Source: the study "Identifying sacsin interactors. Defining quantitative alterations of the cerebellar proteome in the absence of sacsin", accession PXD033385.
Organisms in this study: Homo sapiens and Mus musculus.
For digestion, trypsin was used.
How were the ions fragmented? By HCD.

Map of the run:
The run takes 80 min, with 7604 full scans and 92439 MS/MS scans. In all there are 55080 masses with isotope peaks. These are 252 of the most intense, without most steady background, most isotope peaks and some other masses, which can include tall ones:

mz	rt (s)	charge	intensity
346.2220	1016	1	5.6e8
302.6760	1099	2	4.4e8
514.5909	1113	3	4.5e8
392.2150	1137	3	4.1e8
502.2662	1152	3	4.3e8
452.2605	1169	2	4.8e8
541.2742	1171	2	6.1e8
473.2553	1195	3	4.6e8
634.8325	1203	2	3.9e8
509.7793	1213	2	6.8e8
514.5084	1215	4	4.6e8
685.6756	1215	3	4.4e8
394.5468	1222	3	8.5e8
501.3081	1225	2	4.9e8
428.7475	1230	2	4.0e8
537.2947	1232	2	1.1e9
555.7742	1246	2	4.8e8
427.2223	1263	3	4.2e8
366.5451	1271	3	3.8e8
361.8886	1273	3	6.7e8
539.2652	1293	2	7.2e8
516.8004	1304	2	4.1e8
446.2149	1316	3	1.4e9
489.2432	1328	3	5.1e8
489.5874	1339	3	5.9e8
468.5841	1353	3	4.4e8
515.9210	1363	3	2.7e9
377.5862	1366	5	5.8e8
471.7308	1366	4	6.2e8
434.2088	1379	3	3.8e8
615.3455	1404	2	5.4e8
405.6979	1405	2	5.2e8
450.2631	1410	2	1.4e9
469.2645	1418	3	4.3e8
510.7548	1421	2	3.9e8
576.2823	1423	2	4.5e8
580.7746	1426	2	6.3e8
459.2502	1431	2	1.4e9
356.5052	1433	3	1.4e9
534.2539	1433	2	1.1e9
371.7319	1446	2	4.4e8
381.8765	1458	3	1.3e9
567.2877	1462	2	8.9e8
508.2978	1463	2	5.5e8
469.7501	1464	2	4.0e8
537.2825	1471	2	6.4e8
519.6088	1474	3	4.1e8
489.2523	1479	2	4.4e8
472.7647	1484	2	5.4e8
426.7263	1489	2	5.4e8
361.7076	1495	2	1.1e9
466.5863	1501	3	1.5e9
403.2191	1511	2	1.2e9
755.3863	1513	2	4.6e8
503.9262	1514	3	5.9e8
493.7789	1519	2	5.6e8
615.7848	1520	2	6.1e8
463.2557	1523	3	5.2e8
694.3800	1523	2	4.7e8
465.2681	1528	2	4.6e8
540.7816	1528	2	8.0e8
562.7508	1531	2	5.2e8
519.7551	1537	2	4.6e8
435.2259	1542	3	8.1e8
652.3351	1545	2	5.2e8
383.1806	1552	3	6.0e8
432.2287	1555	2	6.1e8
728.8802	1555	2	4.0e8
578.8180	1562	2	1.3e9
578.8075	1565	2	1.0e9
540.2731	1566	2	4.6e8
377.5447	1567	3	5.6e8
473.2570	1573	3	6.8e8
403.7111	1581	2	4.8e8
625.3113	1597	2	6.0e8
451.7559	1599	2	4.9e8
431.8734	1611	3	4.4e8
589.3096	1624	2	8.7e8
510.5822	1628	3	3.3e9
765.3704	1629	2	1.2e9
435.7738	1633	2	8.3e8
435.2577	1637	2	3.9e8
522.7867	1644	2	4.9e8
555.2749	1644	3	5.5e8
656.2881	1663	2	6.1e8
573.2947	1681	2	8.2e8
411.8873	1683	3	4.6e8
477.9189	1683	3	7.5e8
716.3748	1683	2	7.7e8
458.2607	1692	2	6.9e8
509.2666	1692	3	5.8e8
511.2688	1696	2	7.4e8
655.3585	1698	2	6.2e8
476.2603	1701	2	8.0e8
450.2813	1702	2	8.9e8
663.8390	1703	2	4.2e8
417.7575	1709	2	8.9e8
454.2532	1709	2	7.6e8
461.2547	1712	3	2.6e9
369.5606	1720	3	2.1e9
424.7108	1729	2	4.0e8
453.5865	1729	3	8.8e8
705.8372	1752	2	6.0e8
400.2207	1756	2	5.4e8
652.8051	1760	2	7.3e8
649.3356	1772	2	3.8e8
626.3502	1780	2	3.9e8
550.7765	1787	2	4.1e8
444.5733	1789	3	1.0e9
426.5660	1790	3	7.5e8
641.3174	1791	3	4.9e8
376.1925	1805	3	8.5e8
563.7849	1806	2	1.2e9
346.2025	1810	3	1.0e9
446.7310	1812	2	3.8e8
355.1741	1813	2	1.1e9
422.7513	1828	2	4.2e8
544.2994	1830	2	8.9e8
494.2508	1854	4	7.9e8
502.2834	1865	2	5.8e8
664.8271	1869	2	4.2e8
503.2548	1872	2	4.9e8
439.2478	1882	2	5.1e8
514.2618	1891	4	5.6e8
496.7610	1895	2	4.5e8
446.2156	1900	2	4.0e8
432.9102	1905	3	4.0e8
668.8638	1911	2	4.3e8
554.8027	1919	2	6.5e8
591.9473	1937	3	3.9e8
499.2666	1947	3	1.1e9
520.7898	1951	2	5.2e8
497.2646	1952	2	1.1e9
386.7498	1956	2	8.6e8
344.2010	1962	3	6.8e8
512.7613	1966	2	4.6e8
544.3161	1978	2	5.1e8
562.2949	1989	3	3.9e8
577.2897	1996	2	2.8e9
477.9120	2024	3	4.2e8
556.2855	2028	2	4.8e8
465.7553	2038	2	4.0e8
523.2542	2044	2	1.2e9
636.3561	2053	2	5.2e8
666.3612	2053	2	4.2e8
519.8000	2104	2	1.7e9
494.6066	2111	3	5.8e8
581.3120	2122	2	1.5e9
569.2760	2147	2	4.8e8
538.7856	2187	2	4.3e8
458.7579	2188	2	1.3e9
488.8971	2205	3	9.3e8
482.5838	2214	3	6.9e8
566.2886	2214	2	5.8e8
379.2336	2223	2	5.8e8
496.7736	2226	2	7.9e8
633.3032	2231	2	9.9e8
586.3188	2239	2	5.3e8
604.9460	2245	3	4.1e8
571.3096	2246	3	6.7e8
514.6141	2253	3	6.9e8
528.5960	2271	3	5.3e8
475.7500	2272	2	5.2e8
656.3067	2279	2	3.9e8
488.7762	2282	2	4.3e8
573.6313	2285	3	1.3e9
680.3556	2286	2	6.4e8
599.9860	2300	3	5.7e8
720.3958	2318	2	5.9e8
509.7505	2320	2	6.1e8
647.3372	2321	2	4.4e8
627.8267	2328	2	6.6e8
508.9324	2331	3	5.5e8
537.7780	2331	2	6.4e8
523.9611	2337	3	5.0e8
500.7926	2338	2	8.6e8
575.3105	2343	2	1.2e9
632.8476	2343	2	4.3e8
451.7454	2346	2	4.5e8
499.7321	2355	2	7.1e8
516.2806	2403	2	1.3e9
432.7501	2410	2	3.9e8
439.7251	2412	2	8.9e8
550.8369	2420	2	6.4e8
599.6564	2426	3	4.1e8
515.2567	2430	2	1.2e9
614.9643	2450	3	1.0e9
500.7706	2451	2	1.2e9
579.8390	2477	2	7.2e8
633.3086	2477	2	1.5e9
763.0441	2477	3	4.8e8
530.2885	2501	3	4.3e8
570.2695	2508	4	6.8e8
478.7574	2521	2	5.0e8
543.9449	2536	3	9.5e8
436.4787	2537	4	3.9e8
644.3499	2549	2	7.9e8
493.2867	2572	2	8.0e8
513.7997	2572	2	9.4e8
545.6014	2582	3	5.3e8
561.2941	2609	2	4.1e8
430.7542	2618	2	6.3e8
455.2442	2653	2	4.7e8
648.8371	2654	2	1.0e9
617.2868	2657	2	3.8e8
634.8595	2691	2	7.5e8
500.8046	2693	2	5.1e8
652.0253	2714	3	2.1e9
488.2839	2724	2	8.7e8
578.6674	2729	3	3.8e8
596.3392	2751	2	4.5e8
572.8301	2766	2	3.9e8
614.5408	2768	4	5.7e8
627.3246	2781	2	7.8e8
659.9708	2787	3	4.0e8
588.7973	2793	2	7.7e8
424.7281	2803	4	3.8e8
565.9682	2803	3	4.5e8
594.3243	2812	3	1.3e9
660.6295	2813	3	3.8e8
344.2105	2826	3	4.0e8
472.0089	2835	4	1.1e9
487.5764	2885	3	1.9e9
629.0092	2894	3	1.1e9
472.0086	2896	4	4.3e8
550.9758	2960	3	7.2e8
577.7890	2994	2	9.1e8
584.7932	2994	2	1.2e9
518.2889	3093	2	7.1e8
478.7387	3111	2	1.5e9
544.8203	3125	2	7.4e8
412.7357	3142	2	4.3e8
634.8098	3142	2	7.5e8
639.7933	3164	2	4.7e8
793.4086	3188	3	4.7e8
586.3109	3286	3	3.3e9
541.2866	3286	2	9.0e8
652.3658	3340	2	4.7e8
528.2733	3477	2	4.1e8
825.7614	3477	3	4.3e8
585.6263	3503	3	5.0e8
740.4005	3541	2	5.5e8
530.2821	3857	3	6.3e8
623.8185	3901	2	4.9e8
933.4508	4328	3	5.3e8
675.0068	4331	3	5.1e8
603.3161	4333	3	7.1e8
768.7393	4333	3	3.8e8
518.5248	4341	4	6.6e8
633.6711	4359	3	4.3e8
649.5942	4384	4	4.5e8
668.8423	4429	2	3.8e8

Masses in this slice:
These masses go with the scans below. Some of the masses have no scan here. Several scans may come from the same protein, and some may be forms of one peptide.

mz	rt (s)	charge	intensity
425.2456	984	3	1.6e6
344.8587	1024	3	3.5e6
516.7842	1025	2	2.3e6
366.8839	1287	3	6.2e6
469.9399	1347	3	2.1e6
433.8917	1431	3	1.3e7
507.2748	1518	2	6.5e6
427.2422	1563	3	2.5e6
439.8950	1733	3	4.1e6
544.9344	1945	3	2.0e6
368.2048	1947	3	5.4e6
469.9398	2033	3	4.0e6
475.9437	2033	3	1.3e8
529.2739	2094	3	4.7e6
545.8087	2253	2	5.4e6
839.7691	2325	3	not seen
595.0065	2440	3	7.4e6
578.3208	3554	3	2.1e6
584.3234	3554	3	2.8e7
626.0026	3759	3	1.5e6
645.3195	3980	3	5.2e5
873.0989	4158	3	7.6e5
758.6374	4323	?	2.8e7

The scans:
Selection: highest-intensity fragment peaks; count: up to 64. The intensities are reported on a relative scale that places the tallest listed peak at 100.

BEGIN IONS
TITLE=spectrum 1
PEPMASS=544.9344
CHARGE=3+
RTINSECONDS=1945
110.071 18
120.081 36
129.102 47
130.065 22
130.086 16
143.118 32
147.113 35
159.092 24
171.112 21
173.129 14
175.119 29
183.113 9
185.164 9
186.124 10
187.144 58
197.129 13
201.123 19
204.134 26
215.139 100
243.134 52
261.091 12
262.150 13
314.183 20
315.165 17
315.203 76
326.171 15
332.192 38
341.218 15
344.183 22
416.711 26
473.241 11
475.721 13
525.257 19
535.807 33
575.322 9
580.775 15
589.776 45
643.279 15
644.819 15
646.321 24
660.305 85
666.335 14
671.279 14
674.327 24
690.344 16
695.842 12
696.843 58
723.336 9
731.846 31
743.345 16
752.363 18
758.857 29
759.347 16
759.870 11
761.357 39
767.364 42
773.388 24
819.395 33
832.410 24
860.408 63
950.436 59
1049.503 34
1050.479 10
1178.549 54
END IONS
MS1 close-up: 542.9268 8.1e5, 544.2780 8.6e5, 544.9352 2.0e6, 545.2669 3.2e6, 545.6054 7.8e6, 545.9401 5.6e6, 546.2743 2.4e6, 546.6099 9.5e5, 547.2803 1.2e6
Fragment matches:
y1	175.119
y5	660.305
y6	773.388
y11^2+	731.846
y12^2+	767.364
b2	171.112
b6	674.327
b7	860.408
y5-17	643.279
y11-17^2+	723.336
y12-17^2+	758.857
a2	143.118
a7	832.410
W immonium	159.092
What it could be:
- VAMRESWLNENQR - very strong, 99%
From: Spectrin beta chain (Sptbn4, Q8VIE5)

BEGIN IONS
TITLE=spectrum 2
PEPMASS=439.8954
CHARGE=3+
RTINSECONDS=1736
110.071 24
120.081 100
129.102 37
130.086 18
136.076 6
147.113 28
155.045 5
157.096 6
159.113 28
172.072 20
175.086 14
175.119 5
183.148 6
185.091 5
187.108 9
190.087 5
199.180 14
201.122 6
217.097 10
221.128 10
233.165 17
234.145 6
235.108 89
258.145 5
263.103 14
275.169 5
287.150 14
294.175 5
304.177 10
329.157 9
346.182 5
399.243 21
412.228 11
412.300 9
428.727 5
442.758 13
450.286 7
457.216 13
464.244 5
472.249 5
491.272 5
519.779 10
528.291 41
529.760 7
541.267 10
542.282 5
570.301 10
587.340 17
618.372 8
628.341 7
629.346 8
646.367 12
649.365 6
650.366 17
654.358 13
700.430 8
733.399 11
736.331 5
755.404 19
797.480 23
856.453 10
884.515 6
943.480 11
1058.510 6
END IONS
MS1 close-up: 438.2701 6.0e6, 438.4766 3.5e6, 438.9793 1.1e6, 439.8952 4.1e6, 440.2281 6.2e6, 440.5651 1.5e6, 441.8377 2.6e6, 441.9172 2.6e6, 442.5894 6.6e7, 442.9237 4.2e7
Fragment matches:
y1	147.113
y3	450.286
y4	587.340
y4^2+	294.175
y5	700.430
y6	797.480
y6^2+	399.243
y7	884.515
y7^2+	442.758
y9^2+	528.291
b2	263.103
y1-18	129.102
y1-17	130.086
y8-17^2+	491.272
y9-17^2+	519.779
a2	235.108
internal-SP-28	157.096
internal-GN	172.072
internal-SP	185.091
internal-RF	304.177
H immonium	110.071
F immonium	120.081
What it could be:
- DFGNSPLHRFK - very strong, 99%
From: Polypyrimidine tract-binding protein 2 (Ptbp2, Q91Z31)

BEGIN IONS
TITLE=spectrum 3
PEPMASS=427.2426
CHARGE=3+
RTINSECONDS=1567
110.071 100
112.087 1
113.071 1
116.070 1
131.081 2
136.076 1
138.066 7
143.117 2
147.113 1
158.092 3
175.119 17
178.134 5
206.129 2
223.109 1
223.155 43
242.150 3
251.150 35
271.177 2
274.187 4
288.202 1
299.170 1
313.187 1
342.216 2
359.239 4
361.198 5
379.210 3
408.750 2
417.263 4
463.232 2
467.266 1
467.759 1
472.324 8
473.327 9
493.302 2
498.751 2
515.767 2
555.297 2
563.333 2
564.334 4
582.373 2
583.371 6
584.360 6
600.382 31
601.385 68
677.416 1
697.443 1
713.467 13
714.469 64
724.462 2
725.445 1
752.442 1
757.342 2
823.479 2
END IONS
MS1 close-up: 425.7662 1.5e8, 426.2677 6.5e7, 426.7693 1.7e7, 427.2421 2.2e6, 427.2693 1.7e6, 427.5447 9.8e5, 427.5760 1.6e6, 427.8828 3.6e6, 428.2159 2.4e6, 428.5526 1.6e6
Fragment matches:
y1	147.113
y6	752.442
y7	823.479
y8-17^2+	467.759
a2	131.081
internal-GLQ	299.170
internal-LQA	313.187
internal-QHI	379.210
H immonium	110.071
What it could be:
- GTGLQAVQQHIK - weak, 60%
From: Spectrin beta chain (Sptbn4, Q8VIE5), if the peptide is right

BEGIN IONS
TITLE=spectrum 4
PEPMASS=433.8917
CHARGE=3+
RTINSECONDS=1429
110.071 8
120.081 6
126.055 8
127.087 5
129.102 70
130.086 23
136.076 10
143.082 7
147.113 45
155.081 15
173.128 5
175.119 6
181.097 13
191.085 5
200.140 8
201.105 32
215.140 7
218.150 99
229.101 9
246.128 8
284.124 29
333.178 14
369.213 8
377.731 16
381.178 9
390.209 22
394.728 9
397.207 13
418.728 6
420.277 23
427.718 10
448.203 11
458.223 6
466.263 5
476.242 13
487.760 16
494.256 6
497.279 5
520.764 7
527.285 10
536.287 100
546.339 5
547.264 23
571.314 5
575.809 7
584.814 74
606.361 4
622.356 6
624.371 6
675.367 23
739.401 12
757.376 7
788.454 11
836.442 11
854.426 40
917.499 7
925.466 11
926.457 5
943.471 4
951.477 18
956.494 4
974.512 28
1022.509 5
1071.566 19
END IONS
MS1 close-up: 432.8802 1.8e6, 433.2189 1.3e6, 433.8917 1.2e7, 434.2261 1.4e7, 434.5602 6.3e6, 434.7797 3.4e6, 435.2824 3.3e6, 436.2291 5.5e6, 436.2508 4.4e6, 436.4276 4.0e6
Fragment matches:
y1	147.113
y2	218.150
y3	333.178
y4	448.203
y6	675.367
y7	788.454
y7^2+	394.728
y8	917.499
y9	974.512
y9^2+	487.760
y10	1071.566
y10^2+	536.287
y11^2+	584.814
y11^3+	390.209
b2	229.101
y1-18	129.102
y1-17	130.086
y2-18	200.140
y10-18^2+	527.285
y11-18^2+	575.809
a2	201.105
internal-PG-28	127.087
internal-PG	155.081
internal-PGE	284.124
internal-PPGE	381.178
internal-PGEI	397.207
internal-KVDD	458.223
internal-PPGEIK	622.356
internal-PGEIKV	624.371
What it could be:
- MPPGEIKVDDAK - very strong, 99%
From: NADH dehydrogenase [ubiquinone] iron-sulfur protein 2, mitochondrial (Ndufs2, Q91WD5)

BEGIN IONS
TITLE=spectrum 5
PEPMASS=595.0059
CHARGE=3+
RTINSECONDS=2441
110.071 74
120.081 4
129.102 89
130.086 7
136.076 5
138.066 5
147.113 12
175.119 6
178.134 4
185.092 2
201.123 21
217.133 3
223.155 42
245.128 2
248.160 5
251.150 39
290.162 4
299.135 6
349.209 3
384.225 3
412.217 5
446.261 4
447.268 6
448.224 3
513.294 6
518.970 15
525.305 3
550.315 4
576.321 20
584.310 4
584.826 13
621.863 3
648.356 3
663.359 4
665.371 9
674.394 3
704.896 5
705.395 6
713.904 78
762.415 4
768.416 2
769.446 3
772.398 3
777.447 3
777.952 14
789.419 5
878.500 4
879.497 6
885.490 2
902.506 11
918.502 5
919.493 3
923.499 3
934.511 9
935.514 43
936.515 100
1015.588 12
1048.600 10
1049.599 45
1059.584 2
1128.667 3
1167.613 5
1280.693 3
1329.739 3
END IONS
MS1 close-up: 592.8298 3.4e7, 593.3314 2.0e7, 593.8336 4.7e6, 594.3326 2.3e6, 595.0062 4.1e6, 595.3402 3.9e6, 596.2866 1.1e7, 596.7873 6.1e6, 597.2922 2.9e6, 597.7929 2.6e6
Fragment matches:
y1	147.113
y6	674.394
y7	789.419
y8	902.506
y9	1015.588
y10	1128.667
y11^2+	621.863
y12	1329.739
y12^2+	665.371
y13^2+	713.904
y14^2+	777.952
y14^3+	518.970
b7	768.416
b13^2+	705.395
b14^2+	762.415
y1-18	129.102
y1-17	130.086
y7-17	772.398
y8-17	885.490
y13-18^2+	704.896
y14-17^2+	769.446
a2	201.123
internal-PSN	299.135
internal-PSNI	412.217
internal-PSNIL	525.305
What it could be:
- DIKPSNILLDRSGNIK - very strong, 99%
From: Dual specificity mitogen-activated protein kinase kinase 4 (Map2k4, P47809)

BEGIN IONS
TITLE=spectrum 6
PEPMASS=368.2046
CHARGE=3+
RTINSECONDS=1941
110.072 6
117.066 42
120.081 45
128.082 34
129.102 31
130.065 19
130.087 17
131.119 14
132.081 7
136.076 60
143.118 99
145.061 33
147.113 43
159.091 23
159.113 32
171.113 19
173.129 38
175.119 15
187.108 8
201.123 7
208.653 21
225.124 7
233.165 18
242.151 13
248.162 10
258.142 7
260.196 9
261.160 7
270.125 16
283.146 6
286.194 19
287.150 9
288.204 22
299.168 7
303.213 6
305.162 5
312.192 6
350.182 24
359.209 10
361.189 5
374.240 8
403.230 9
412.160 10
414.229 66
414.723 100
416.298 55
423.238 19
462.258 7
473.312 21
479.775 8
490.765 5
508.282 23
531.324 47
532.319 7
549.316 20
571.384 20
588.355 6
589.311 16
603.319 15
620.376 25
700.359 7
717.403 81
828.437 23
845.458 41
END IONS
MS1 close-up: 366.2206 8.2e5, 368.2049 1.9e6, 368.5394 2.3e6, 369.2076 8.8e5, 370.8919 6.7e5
Fragment matches:
y1	147.113
y2	303.213
y3	416.298
y3^2+	208.653
y4	531.324
y5	717.403
y5^2+	359.209
y6	845.458
y6^2+	423.238
y7^2+	479.775
y8^2+	508.282
b2	145.061
b3	258.142
y1-18	129.102
y1-17	130.087
y6-17	828.437
y6-18^2+	414.229
y6-17^2+	414.723
a2	117.066
internal-GI-28	143.118
internal-GI	171.113
internal-IQ	242.151
internal-GIQ	299.168
W immonium	159.091
What it could be:
- SGIQWDLRK - very strong, 99%
From: NADH dehydrogenase [ubiquinone] iron-sulfur protein 2, mitochondrial (Ndufs2, Q91WD5)

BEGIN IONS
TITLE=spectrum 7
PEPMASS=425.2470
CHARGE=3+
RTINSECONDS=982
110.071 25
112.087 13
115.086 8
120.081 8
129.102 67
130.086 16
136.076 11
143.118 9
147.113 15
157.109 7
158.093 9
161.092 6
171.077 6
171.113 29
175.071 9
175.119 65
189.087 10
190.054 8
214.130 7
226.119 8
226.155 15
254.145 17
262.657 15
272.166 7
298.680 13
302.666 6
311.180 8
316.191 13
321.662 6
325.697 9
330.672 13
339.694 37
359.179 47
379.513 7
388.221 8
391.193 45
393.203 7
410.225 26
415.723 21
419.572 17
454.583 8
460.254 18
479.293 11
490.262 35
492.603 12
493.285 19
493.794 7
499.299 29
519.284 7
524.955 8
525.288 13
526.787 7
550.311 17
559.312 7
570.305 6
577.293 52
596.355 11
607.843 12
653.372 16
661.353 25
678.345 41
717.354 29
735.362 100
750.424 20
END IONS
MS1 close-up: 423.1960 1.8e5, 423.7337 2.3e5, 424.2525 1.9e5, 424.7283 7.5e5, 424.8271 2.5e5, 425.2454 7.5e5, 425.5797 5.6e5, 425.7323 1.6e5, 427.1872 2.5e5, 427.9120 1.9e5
Fragment matches:
y1	175.119
y4	499.299
y5	596.355
y5^2+	298.680
y6	653.372
y7	750.424
y11^2+	559.312
b2^2+	157.109
b4^2+	214.130
b5^2+	262.657
b6^2+	311.180
b7^2+	339.694
b8^2+	388.221
b10^2+	493.285
b11^2+	550.311
y1-17	158.093
b4-17	410.225
b5-17^2+	254.145
b6-17^2+	302.666
b7-17	661.353
prec-17^3+	419.572
R-17 immonium	112.087
What it could be:
- RRGGPPGPPINR - very strong, 99%
From: Eukaryotic translation initiation factor 4 gamma 1 (Eif4g1, Q6NZJ6)

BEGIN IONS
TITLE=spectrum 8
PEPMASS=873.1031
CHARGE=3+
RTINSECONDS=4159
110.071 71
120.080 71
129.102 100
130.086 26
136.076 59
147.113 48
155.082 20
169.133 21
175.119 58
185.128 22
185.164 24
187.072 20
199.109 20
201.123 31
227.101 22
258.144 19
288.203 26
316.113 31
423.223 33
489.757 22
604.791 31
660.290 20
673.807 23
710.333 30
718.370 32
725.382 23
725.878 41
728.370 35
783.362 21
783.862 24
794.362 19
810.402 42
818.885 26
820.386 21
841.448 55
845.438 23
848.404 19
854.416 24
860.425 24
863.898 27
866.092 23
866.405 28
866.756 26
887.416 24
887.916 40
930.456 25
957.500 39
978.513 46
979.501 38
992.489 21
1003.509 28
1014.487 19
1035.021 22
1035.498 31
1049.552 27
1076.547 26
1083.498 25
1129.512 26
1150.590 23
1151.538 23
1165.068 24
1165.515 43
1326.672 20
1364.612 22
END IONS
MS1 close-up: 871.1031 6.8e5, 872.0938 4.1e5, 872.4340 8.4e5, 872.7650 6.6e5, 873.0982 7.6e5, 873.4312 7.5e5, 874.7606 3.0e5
Fragment matches:
y1	175.119
y5	728.370
y6	841.448
y7	978.513
y7^2+	489.757
y8	1049.552
y12^2+	725.382
y17^2+	1076.547
b2	187.072
b3	316.113
b9	1165.515
b11^2+	660.290
b13^2+	783.362
b14^2+	818.885
b15^2+	887.416
prec-18^3+	866.092
prec-17^3+	866.405
H immonium	110.071
F immonium	120.080
Y immonium	136.076
y12^2+ iso1	725.878
b13^2+ iso1	783.862
b15^2+ iso1	887.916
What it could be:
- ADEFFFDRHPGVFAHILNYYR picked at isotope +3 - strong, 90%
From: Isoform 2 of Voltage-gated potassium channel KCNC1 (Kcnc1, P15388-3) (or a close relative)

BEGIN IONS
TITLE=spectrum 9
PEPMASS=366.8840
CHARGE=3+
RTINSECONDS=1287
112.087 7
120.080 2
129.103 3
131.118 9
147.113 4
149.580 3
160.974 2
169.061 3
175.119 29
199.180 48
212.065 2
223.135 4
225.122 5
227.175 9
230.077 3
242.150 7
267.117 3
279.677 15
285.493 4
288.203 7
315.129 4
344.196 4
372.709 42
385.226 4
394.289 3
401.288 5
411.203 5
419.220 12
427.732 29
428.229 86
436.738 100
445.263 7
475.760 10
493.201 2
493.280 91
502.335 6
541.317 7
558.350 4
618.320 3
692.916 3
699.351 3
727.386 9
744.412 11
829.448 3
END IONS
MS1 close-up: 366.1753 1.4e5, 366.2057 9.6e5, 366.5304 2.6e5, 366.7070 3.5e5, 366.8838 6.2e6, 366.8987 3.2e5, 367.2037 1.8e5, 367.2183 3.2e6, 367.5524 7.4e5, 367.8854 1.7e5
Fragment matches:
y1	175.119
y4	445.263
y4^2+	223.135
y5	558.350
y5^2+	279.677
y6^2+	344.196
y7	744.412
y7^2+	372.709
y8^2+	436.738
y9^2+	493.280
b2	227.175
y5-17	541.317
y7-17	727.386
y8-18^2+	427.732
a2	199.180
internal-LQ	242.150
internal-QGE	315.129
R-17 immonium	112.087
What it could be:
- ILQGELGGRR - very strong, 99%
From: Spectrin beta chain (Sptbn4, Q8VIE5)

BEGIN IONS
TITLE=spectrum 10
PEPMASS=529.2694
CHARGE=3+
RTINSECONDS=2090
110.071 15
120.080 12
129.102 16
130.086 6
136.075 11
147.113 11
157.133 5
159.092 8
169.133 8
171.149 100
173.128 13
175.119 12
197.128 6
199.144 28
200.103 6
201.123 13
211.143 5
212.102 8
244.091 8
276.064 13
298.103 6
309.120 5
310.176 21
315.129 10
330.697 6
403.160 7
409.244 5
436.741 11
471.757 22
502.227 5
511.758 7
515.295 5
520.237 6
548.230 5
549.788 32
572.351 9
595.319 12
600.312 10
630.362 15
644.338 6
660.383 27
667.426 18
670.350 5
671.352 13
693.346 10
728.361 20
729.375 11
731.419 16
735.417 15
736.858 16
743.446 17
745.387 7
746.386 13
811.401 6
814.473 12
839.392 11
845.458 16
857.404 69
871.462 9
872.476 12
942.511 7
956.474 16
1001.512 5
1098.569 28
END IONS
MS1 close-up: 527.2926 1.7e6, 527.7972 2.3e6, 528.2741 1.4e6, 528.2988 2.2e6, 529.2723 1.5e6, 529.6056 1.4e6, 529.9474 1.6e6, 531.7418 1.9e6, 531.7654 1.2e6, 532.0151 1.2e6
Fragment matches:
y1	175.119
y5	572.351
y6	735.417
y7	872.476
y7^2+	436.741
y8	1001.512
y9	1098.569
y9^2+	549.788
y10^2+	600.312
y12^2+	693.346
y13^2+	736.858
b2	201.123
a2	173.128
H immonium	110.071
Y immonium	136.075
What it could be:
- LSDATPEHYLVQGR - very strong, 99%
From: Paladin (Pald1, P70261)

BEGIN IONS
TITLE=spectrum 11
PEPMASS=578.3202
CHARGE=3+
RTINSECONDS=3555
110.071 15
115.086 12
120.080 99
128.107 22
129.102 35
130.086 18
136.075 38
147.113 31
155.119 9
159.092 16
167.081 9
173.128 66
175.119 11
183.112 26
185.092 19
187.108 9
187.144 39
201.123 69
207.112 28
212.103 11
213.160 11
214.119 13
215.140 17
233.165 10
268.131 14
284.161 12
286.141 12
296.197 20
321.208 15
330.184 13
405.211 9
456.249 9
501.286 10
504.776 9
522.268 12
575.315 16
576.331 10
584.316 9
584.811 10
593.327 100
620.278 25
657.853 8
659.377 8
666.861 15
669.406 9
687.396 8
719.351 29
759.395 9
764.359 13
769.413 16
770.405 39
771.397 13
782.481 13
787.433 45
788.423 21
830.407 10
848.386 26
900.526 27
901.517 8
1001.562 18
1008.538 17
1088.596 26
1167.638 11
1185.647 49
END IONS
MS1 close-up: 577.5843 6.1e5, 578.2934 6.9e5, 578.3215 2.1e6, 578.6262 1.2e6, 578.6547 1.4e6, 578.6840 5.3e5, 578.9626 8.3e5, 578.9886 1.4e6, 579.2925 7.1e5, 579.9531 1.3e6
Fragment matches:
y1	147.113
y6	576.331
y7	659.377
y8	787.433
y10	1001.562
y10^2+	501.286
y11	1088.596
y12	1185.647
y12^2+	593.327
y13^2+	666.861
b2	201.123
y1-18	129.102
y1-17	130.086
y8-18	769.413
y8-17	770.405
y12-18	1167.638
y12-18^2+	584.316
y12-17^2+	584.811
y13-18^2+	657.853
b2-18	183.112
b3-18	296.197
a2	173.128
internal-PS-18	167.081
internal-PS	185.092
internal-TL-28	187.144
internal-QT(-h2o)	212.103
internal-TL	215.140
internal-PST-18	268.131
internal-PST	286.141
F immonium	120.080
What it could be:
- VTLSFPSTLQT(-h2o)GTGTLK - moderate, 75%
- VTLSFPSTLQTGTGT(-h2o)LK - very weak, 5%
- VTLSFPSTLQTGT(-h2o)GTLK - very weak, 5%
These differ only in where the modification sits.
From: Puromycin-sensitive aminopeptidase (Npepps, Q11011) (or a close relative)

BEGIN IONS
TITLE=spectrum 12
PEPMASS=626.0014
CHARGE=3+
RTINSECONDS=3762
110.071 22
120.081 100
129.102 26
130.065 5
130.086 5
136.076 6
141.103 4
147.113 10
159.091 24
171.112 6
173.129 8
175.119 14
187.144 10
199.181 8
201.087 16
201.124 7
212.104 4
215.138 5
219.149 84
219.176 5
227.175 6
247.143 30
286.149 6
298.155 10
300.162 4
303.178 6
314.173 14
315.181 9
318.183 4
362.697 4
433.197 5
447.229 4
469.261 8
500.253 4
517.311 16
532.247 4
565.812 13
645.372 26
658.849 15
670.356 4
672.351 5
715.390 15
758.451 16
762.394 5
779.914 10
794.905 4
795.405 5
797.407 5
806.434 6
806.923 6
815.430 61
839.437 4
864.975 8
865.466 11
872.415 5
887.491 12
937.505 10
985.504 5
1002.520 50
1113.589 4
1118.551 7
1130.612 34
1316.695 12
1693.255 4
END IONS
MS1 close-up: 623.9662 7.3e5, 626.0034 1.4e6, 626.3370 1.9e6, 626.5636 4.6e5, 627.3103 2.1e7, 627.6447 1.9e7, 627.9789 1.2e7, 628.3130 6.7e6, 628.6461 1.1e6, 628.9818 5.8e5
Fragment matches:
y1	175.119
y2	303.178
y4	517.311
y5	645.372
y6	758.451
y7	887.491
y8	1002.520
y9	1130.612
y9^2+	565.812
y10	1316.695
y10^2+	658.849
y11^2+	715.390
y12^2+	779.914
y13^2+	815.430
y14^2+	864.975
b2	247.143
b3	318.183
b4	447.229
b9	1118.551
y2-17	286.149
y8-17	985.504
y9-17	1113.589
y13-18^2+	806.434
y13-17^2+	806.923
a2	219.149
internal-VA	171.112
internal-TI-28	187.144
internal-AE	201.087
internal-TI	215.138
internal-AEL	314.173
internal-WK	315.181
internal-AELW	500.253
F immonium	120.081
W immonium	159.091
What it could be:
- FVAELWKDEIQTIQR - very strong, 99%
From: Myosin-10 (Myh10, Q5SV64)

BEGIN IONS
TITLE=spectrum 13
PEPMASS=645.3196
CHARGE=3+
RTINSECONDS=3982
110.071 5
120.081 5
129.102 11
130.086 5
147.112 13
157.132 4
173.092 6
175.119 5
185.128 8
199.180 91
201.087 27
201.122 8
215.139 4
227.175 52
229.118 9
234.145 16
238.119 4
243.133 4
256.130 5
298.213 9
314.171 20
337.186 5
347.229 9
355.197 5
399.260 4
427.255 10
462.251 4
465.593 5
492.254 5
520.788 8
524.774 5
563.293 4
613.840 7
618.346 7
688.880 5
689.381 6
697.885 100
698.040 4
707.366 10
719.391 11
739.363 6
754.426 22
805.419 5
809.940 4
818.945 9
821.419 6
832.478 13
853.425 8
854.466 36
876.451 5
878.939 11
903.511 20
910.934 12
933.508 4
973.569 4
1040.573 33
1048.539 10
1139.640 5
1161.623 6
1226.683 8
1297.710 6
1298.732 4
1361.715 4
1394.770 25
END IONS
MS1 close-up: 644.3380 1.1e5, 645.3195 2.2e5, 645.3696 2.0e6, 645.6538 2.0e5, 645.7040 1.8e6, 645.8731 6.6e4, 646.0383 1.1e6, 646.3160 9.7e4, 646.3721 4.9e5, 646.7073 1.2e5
Fragment matches:
y1	175.119
y11^2+	739.363
y13^2+	853.425
y14^2+	910.934
b2	229.118
y11-64^2+	707.366
y13-64^2+	821.419
y14-64^2+	878.939
a2	201.122
What it could be:
- IDEVEEM(ox)LTNNRIWR - strong, 90%
From: NADH dehydrogenase [ubiquinone] iron-sulfur protein 2, mitochondrial (Ndufs2, Q91WD5)

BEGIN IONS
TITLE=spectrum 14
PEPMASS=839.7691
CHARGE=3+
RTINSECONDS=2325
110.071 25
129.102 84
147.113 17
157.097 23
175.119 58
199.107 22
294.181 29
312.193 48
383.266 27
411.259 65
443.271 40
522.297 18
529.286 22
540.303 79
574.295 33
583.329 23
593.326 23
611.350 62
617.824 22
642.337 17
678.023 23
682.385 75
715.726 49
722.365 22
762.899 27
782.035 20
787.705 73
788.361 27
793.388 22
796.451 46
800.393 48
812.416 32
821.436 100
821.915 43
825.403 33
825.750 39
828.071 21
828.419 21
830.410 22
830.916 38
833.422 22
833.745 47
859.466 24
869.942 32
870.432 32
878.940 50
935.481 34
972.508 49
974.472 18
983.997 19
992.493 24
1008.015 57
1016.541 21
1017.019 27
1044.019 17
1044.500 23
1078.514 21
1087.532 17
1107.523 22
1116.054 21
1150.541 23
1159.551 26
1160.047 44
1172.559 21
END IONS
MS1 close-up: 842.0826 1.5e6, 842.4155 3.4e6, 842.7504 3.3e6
Fragment matches:
y1	175.119
y6	574.295
y8	800.393
y11	1087.532
y13^2+	642.337
y20^2+	1016.541
y21^3+	715.726
b11^2+	617.824
b16^2+	859.466
b18^2+	972.508
y20-17^2+	1008.015
b19-17^2+	992.493
What it could be:
- GWELPGGRPRQPVSTVPEGPASSR - strong, 90%
From: Apical junction component 1 homolog (Ajm1, A2AJA9)

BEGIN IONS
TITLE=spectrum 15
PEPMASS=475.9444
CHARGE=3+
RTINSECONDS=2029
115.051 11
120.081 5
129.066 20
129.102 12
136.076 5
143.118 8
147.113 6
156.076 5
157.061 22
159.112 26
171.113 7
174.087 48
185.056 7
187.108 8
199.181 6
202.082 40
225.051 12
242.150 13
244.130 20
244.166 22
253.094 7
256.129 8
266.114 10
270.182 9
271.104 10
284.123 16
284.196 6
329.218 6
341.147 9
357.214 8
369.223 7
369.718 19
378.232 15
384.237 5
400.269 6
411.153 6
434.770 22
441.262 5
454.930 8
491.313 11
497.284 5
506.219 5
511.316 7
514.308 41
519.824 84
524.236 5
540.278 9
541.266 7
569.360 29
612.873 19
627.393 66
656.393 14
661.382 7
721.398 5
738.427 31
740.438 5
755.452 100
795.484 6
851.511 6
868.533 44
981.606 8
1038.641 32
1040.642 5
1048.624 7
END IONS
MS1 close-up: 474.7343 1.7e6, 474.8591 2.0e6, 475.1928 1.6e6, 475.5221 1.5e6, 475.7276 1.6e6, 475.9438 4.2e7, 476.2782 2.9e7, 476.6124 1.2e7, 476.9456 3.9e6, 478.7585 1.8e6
Fragment matches:
y1	147.113
y2	244.166
y3	400.269
y4	514.308
y5	627.393
y6	755.452
y6^2+	378.232
y7	868.533
y7^2+	434.770
y8	981.606
y8^2+	491.313
y9	1038.641
y9^2+	519.824
y10^2+	569.360
y11^2+	612.873
y12^2+	656.393
b2	202.082
y1-18	129.102
y4-17	497.284
y6-17	738.427
y6-17^2+	369.718
y7-17	851.511
y9-17^2+	511.316
b2-17	185.056
b3-18	271.104
b6-18	540.278
b6-17	541.266
a2	174.087
internal-GL-28	143.118
internal-SV-28	159.112
internal-GL	171.113
internal-SV	187.108
internal-IQ	242.150
internal-SVG	244.130
internal-VGL	270.182
internal-GLI	284.196
internal-SVGL	357.214
internal-LNR	384.237
What it could be:
- NSSVGLIQLNRPK - very strong, 99%
From: Enoyl-CoA hydratase, mitochondrial (Echs1, Q8BH95)

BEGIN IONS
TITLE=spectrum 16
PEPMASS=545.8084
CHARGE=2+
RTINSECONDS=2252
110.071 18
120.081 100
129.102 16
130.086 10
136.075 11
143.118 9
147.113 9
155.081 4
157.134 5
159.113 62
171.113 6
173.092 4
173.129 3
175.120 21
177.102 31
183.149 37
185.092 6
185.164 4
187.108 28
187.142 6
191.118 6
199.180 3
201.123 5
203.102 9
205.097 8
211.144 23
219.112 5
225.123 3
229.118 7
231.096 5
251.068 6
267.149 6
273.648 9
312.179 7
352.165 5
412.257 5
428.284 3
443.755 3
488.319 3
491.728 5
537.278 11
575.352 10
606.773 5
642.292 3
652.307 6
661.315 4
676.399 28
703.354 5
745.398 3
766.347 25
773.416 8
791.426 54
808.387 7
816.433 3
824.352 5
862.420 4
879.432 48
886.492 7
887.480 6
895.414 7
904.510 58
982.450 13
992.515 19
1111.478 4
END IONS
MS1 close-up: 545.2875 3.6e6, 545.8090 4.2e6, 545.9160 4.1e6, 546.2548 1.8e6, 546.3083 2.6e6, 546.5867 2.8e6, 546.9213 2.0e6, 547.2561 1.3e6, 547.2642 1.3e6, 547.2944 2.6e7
Fragment matches:
y1	175.120
y4	488.319
y5	575.352
y6	676.399
y7	791.426
y8	904.510
b2	187.108
y7-18	773.416
y8-18	886.492
y8-17	887.480
y8-18^2+	443.755
a2	159.113
What it could be:
- SVIDTSTIVR - very strong, 99%
From: Striatin (Strn, O55106)
Likely also present: GFFATESSFDPHHR/3 at m/z 545.58, with b2 205.097, y2 312.179, b3 352.165, y5 661.315, y6 808.387, y7 895.414, y8 982.450

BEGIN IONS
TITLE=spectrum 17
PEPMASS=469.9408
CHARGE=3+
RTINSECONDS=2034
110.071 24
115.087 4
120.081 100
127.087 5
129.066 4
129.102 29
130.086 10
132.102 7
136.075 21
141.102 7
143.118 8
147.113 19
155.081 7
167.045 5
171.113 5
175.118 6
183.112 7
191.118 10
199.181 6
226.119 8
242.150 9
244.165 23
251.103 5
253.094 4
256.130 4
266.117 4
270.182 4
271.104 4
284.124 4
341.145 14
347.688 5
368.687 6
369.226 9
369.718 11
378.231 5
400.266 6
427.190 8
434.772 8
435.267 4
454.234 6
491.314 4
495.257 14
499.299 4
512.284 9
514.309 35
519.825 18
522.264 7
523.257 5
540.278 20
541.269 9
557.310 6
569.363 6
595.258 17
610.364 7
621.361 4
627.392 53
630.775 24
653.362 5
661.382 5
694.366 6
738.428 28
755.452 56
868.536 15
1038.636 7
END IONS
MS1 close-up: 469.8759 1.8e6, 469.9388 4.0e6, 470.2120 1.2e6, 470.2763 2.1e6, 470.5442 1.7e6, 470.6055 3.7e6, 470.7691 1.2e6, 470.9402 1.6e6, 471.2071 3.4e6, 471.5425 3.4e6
Relative to scan 15, this peptide measures about 18.01 Da lighter. Shared peaks include that scan's y6, y6^2+, y7, y7^2+, y8^2+, y9, y9^2+ and y10^2+.
Fragment matches:
y1	147.113
y2	244.165
y3	400.266
y4	514.309
y5	627.392
y6	755.452
y6^2+	378.231
y7	868.536
y7^2+	434.772
y8^2+	491.314
y9	1038.636
y9^2+	519.825
y10^2+	569.363
b3	271.104
b5	427.190
b6	540.278
b7	653.362
y1-18	129.102
y1-17	130.086
y5-17	610.364
y6-17	738.428
y6-17^2+	369.718
b2-17	167.045
b3-18	253.094
b6-18	522.264
b6-17	523.257
a6	512.284
internal-GL-28	143.118
internal-GL	171.113
internal-IQ	242.150
internal-S(-h2o)SV	256.130
internal-VGL	270.182
What it could be:
- NS(-h2o)SVGLIQLNRPK - moderate, 70%
- NSS(-h2o)VGLIQLNRPK - very weak, 15%
These differ only in where the modification sits.
From: Enoyl-CoA hydratase, mitochondrial (Echs1, Q8BH95)

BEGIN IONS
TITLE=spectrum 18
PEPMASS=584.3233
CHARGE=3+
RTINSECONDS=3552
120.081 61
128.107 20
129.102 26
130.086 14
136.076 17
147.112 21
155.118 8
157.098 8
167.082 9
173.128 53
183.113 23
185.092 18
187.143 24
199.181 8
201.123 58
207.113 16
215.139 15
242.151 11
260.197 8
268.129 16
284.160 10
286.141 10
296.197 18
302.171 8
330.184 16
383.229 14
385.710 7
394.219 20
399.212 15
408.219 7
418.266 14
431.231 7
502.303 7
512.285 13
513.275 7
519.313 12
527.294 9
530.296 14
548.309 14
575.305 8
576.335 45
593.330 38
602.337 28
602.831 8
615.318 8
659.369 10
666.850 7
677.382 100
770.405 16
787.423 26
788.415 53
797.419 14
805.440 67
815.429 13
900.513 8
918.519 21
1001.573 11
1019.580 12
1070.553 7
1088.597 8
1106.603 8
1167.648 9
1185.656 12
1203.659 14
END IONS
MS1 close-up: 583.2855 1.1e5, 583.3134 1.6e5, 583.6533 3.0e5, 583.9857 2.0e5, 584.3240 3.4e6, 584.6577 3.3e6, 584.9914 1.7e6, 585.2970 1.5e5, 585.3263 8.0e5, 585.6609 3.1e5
Fragment matches:
y1	147.112
y2	260.197
y4	418.266
y5	519.313
y6	576.335
y7	677.382
y8	805.440
y9	918.519
y10	1019.580
y11	1106.603
y12	1203.659
y12^2+	602.337
b2	201.123
b5	548.309
y1-18	129.102
y1-17	130.086
y7-18	659.369
y8-18	787.423
y8-17	788.415
y8-18^2+	394.219
y9-18	900.513
y11-18	1088.597
y12-18	1185.656
y12-18^2+	593.330
b2-18	183.113
b3-18	296.197
b4-18	383.229
b5-18	530.296
b8-18	815.429
a2	173.128
internal-PS-28	157.098
internal-PS-18	167.082
internal-PS	185.092
internal-TL-28	187.143
internal-TL	215.139
internal-LQ	242.151
internal-PST-18	268.129
internal-TLS-18	284.160
internal-PST	286.141
internal-TLS	302.171
F immonium	120.081
What it could be:
- VTLSFPSTLQTGTGTLK - very strong, 99%
From: Puromycin-sensitive aminopeptidase (Npepps, Q11011) (or a close relative)

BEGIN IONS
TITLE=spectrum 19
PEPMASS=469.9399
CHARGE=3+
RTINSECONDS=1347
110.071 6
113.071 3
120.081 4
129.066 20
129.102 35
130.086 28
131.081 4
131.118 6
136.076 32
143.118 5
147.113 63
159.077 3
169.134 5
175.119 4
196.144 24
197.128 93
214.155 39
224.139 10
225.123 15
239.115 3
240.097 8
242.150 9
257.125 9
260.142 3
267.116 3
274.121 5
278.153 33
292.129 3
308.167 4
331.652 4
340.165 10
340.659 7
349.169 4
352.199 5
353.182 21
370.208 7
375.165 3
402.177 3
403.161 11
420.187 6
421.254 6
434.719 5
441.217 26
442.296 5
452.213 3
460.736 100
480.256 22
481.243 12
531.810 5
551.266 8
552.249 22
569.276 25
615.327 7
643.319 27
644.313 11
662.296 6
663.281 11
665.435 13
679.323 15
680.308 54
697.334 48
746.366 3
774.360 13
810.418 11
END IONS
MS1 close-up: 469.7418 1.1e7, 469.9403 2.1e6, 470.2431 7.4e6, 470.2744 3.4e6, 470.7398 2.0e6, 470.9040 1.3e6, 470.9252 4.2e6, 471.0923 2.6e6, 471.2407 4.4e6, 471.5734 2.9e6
Fragment matches:
y1	147.113
b2	159.077
y1-18	129.102
y1-17	130.086
y9-17^2+	531.810
a2	131.081
H immonium	110.071
What it could be:
- GTGLQAVQQHIKK - weak, 60%
From: Spectrin beta chain (Sptbn4, Q8VIE5), if the peptide is right
Likely also present: QIQQYMK/2 at m/z 469.74, with b2 242.150, y2 278.153, b3 370.208, y3 441.217, y4 569.276, y5 697.334, y6 810.418

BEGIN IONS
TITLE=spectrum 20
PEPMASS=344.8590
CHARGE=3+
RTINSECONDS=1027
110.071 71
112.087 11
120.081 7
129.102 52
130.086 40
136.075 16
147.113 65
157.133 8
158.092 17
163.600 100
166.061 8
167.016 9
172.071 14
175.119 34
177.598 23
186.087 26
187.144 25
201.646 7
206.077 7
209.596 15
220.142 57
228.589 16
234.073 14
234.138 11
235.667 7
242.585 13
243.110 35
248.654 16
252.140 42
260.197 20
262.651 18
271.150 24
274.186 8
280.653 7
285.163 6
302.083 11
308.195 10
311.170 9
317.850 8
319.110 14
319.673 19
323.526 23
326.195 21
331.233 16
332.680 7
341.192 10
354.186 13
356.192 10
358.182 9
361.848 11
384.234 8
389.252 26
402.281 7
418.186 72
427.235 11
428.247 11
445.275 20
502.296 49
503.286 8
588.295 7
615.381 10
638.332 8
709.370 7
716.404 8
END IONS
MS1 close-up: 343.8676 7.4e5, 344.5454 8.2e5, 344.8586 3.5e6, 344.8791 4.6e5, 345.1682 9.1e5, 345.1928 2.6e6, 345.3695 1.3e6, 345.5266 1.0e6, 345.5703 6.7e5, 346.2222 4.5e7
Fragment matches:
y1	147.113
y2	260.197
y3	331.233
y4	445.275
y5	502.296
y6	615.381
y6^2+	308.195
b3	271.150
b4	418.186
b4^2+	209.596
b6	588.295
y1-18	129.102
y1-17	130.086
y4-17	428.247
b4-64	354.186
b7-64	638.332
b8-64	709.370
prec-64^3+	323.526
internal-GNA	243.110
internal-LGNA	356.192
R-17 immonium	112.087
What it could be:
- GRGM(ox)LGNAIK - very strong, 99%
From: Phospholipid hydroperoxide glutathione peroxidase GPX4 (Gpx4, O70325)

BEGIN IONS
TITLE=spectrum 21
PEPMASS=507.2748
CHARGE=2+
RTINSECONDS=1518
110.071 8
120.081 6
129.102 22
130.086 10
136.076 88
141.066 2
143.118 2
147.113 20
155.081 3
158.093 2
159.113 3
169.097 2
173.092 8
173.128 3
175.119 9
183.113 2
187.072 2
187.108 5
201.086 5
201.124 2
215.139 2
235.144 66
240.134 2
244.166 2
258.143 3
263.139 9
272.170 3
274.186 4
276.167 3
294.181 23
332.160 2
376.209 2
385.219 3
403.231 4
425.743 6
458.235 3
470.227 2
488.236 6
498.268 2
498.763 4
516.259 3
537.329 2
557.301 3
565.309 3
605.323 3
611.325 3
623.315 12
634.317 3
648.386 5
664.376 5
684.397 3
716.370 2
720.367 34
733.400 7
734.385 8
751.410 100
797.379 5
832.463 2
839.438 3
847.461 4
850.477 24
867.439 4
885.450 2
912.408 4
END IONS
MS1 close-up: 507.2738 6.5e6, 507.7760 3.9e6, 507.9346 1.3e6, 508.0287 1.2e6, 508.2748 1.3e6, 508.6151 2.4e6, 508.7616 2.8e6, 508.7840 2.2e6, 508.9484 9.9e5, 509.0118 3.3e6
Fragment matches:
y1	147.113
y2	294.181
y4	565.309
y5	664.376
y6	751.410
y6^2+	376.209
y7	850.477
y7^2+	425.743
b2	263.139
b6	720.367
b7	867.439
y1-18	129.102
y1-17	130.086
y6-18	733.400
y6-17	734.385
y7-18	832.463
b3-18	332.160
a2	235.144
a7	839.438
prec-18^2+	498.268
prec-17^2+	498.763
internal-VS-28	159.113
internal-VS-18	169.097
internal-VS	187.108
internal-SVRD	458.235
F immonium	120.081
Y immonium	136.076
What it could be:
- YVSVRDFK - very strong, 99%
From: Activated RNA polymerase II transcriptional coactivator p15 (Sub1, P11031)

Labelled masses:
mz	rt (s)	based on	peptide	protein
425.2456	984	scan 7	RRGGPPGPPINR	Eif4g1
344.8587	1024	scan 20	GRGM(ox)LGNAIK	Gpx4
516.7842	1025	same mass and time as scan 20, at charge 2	GRGM(ox)LGNAIK	Gpx4
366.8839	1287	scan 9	ILQGELGGRR	Sptbn4
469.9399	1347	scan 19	GTGLQAVQQHIKK (uncertain)	Sptbn4, if the peptide is right
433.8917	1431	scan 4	MPPGEIKVDDAK	Ndufs2
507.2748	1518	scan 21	YVSVRDFK	Sub1
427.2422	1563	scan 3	GTGLQAVQQHIK (uncertain)	Sptbn4, if the peptide is right
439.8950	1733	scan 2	DFGNSPLHRFK	Ptbp2
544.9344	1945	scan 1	VAMRESWLNENQR	Sptbn4
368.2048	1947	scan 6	SGIQWDLRK	Ndufs2
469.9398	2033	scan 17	NS(-h2o)SVGLIQLNRPK (site uncertain)	Echs1
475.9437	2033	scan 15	NSSVGLIQLNRPK	Echs1
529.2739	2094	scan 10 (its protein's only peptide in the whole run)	LSDATPEHYLVQGR	Pald1 (rests on one peptide)
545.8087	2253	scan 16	SVIDTSTIVR	Strn
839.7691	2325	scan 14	GWELPGGRPRQPVSTVPEGPASSR	Ajm1
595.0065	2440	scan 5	DIKPSNILLDRSGNIK	Map2k4
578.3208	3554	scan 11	VTLSFPSTLQT(-h2o)GTGTLK (site uncertain)	Npepps (or a close relative)
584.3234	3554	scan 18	VTLSFPSTLQTGTGTLK	Npepps (or a close relative)
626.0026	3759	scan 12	FVAELWKDEIQTIQR	Myh10
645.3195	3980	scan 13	IDEVEEM(ox)LTNNRIWR	Ndufs2
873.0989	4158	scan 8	ADEFFFDRHPGVFAHILNYYR picked at isotope +3	Kcnc1 (or a close relative)
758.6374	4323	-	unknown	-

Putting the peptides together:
- Scans 1 and 9: 2 peptides of Spectrin beta chain (Sptbn4, Q8VIE5). These scans cover residues 439-451 and 699-708 of its 2561 residues. Scans 3 and 19 may belong here too.
- Scans 4, 6 and 13: 3 peptides of NADH dehydrogenase [ubiquinone] iron-sulfur protein 2, mitochondrial (Ndufs2, Q91WD5). These scans cover residues 255-269, 296-304 and 351-362 of its 463 residues.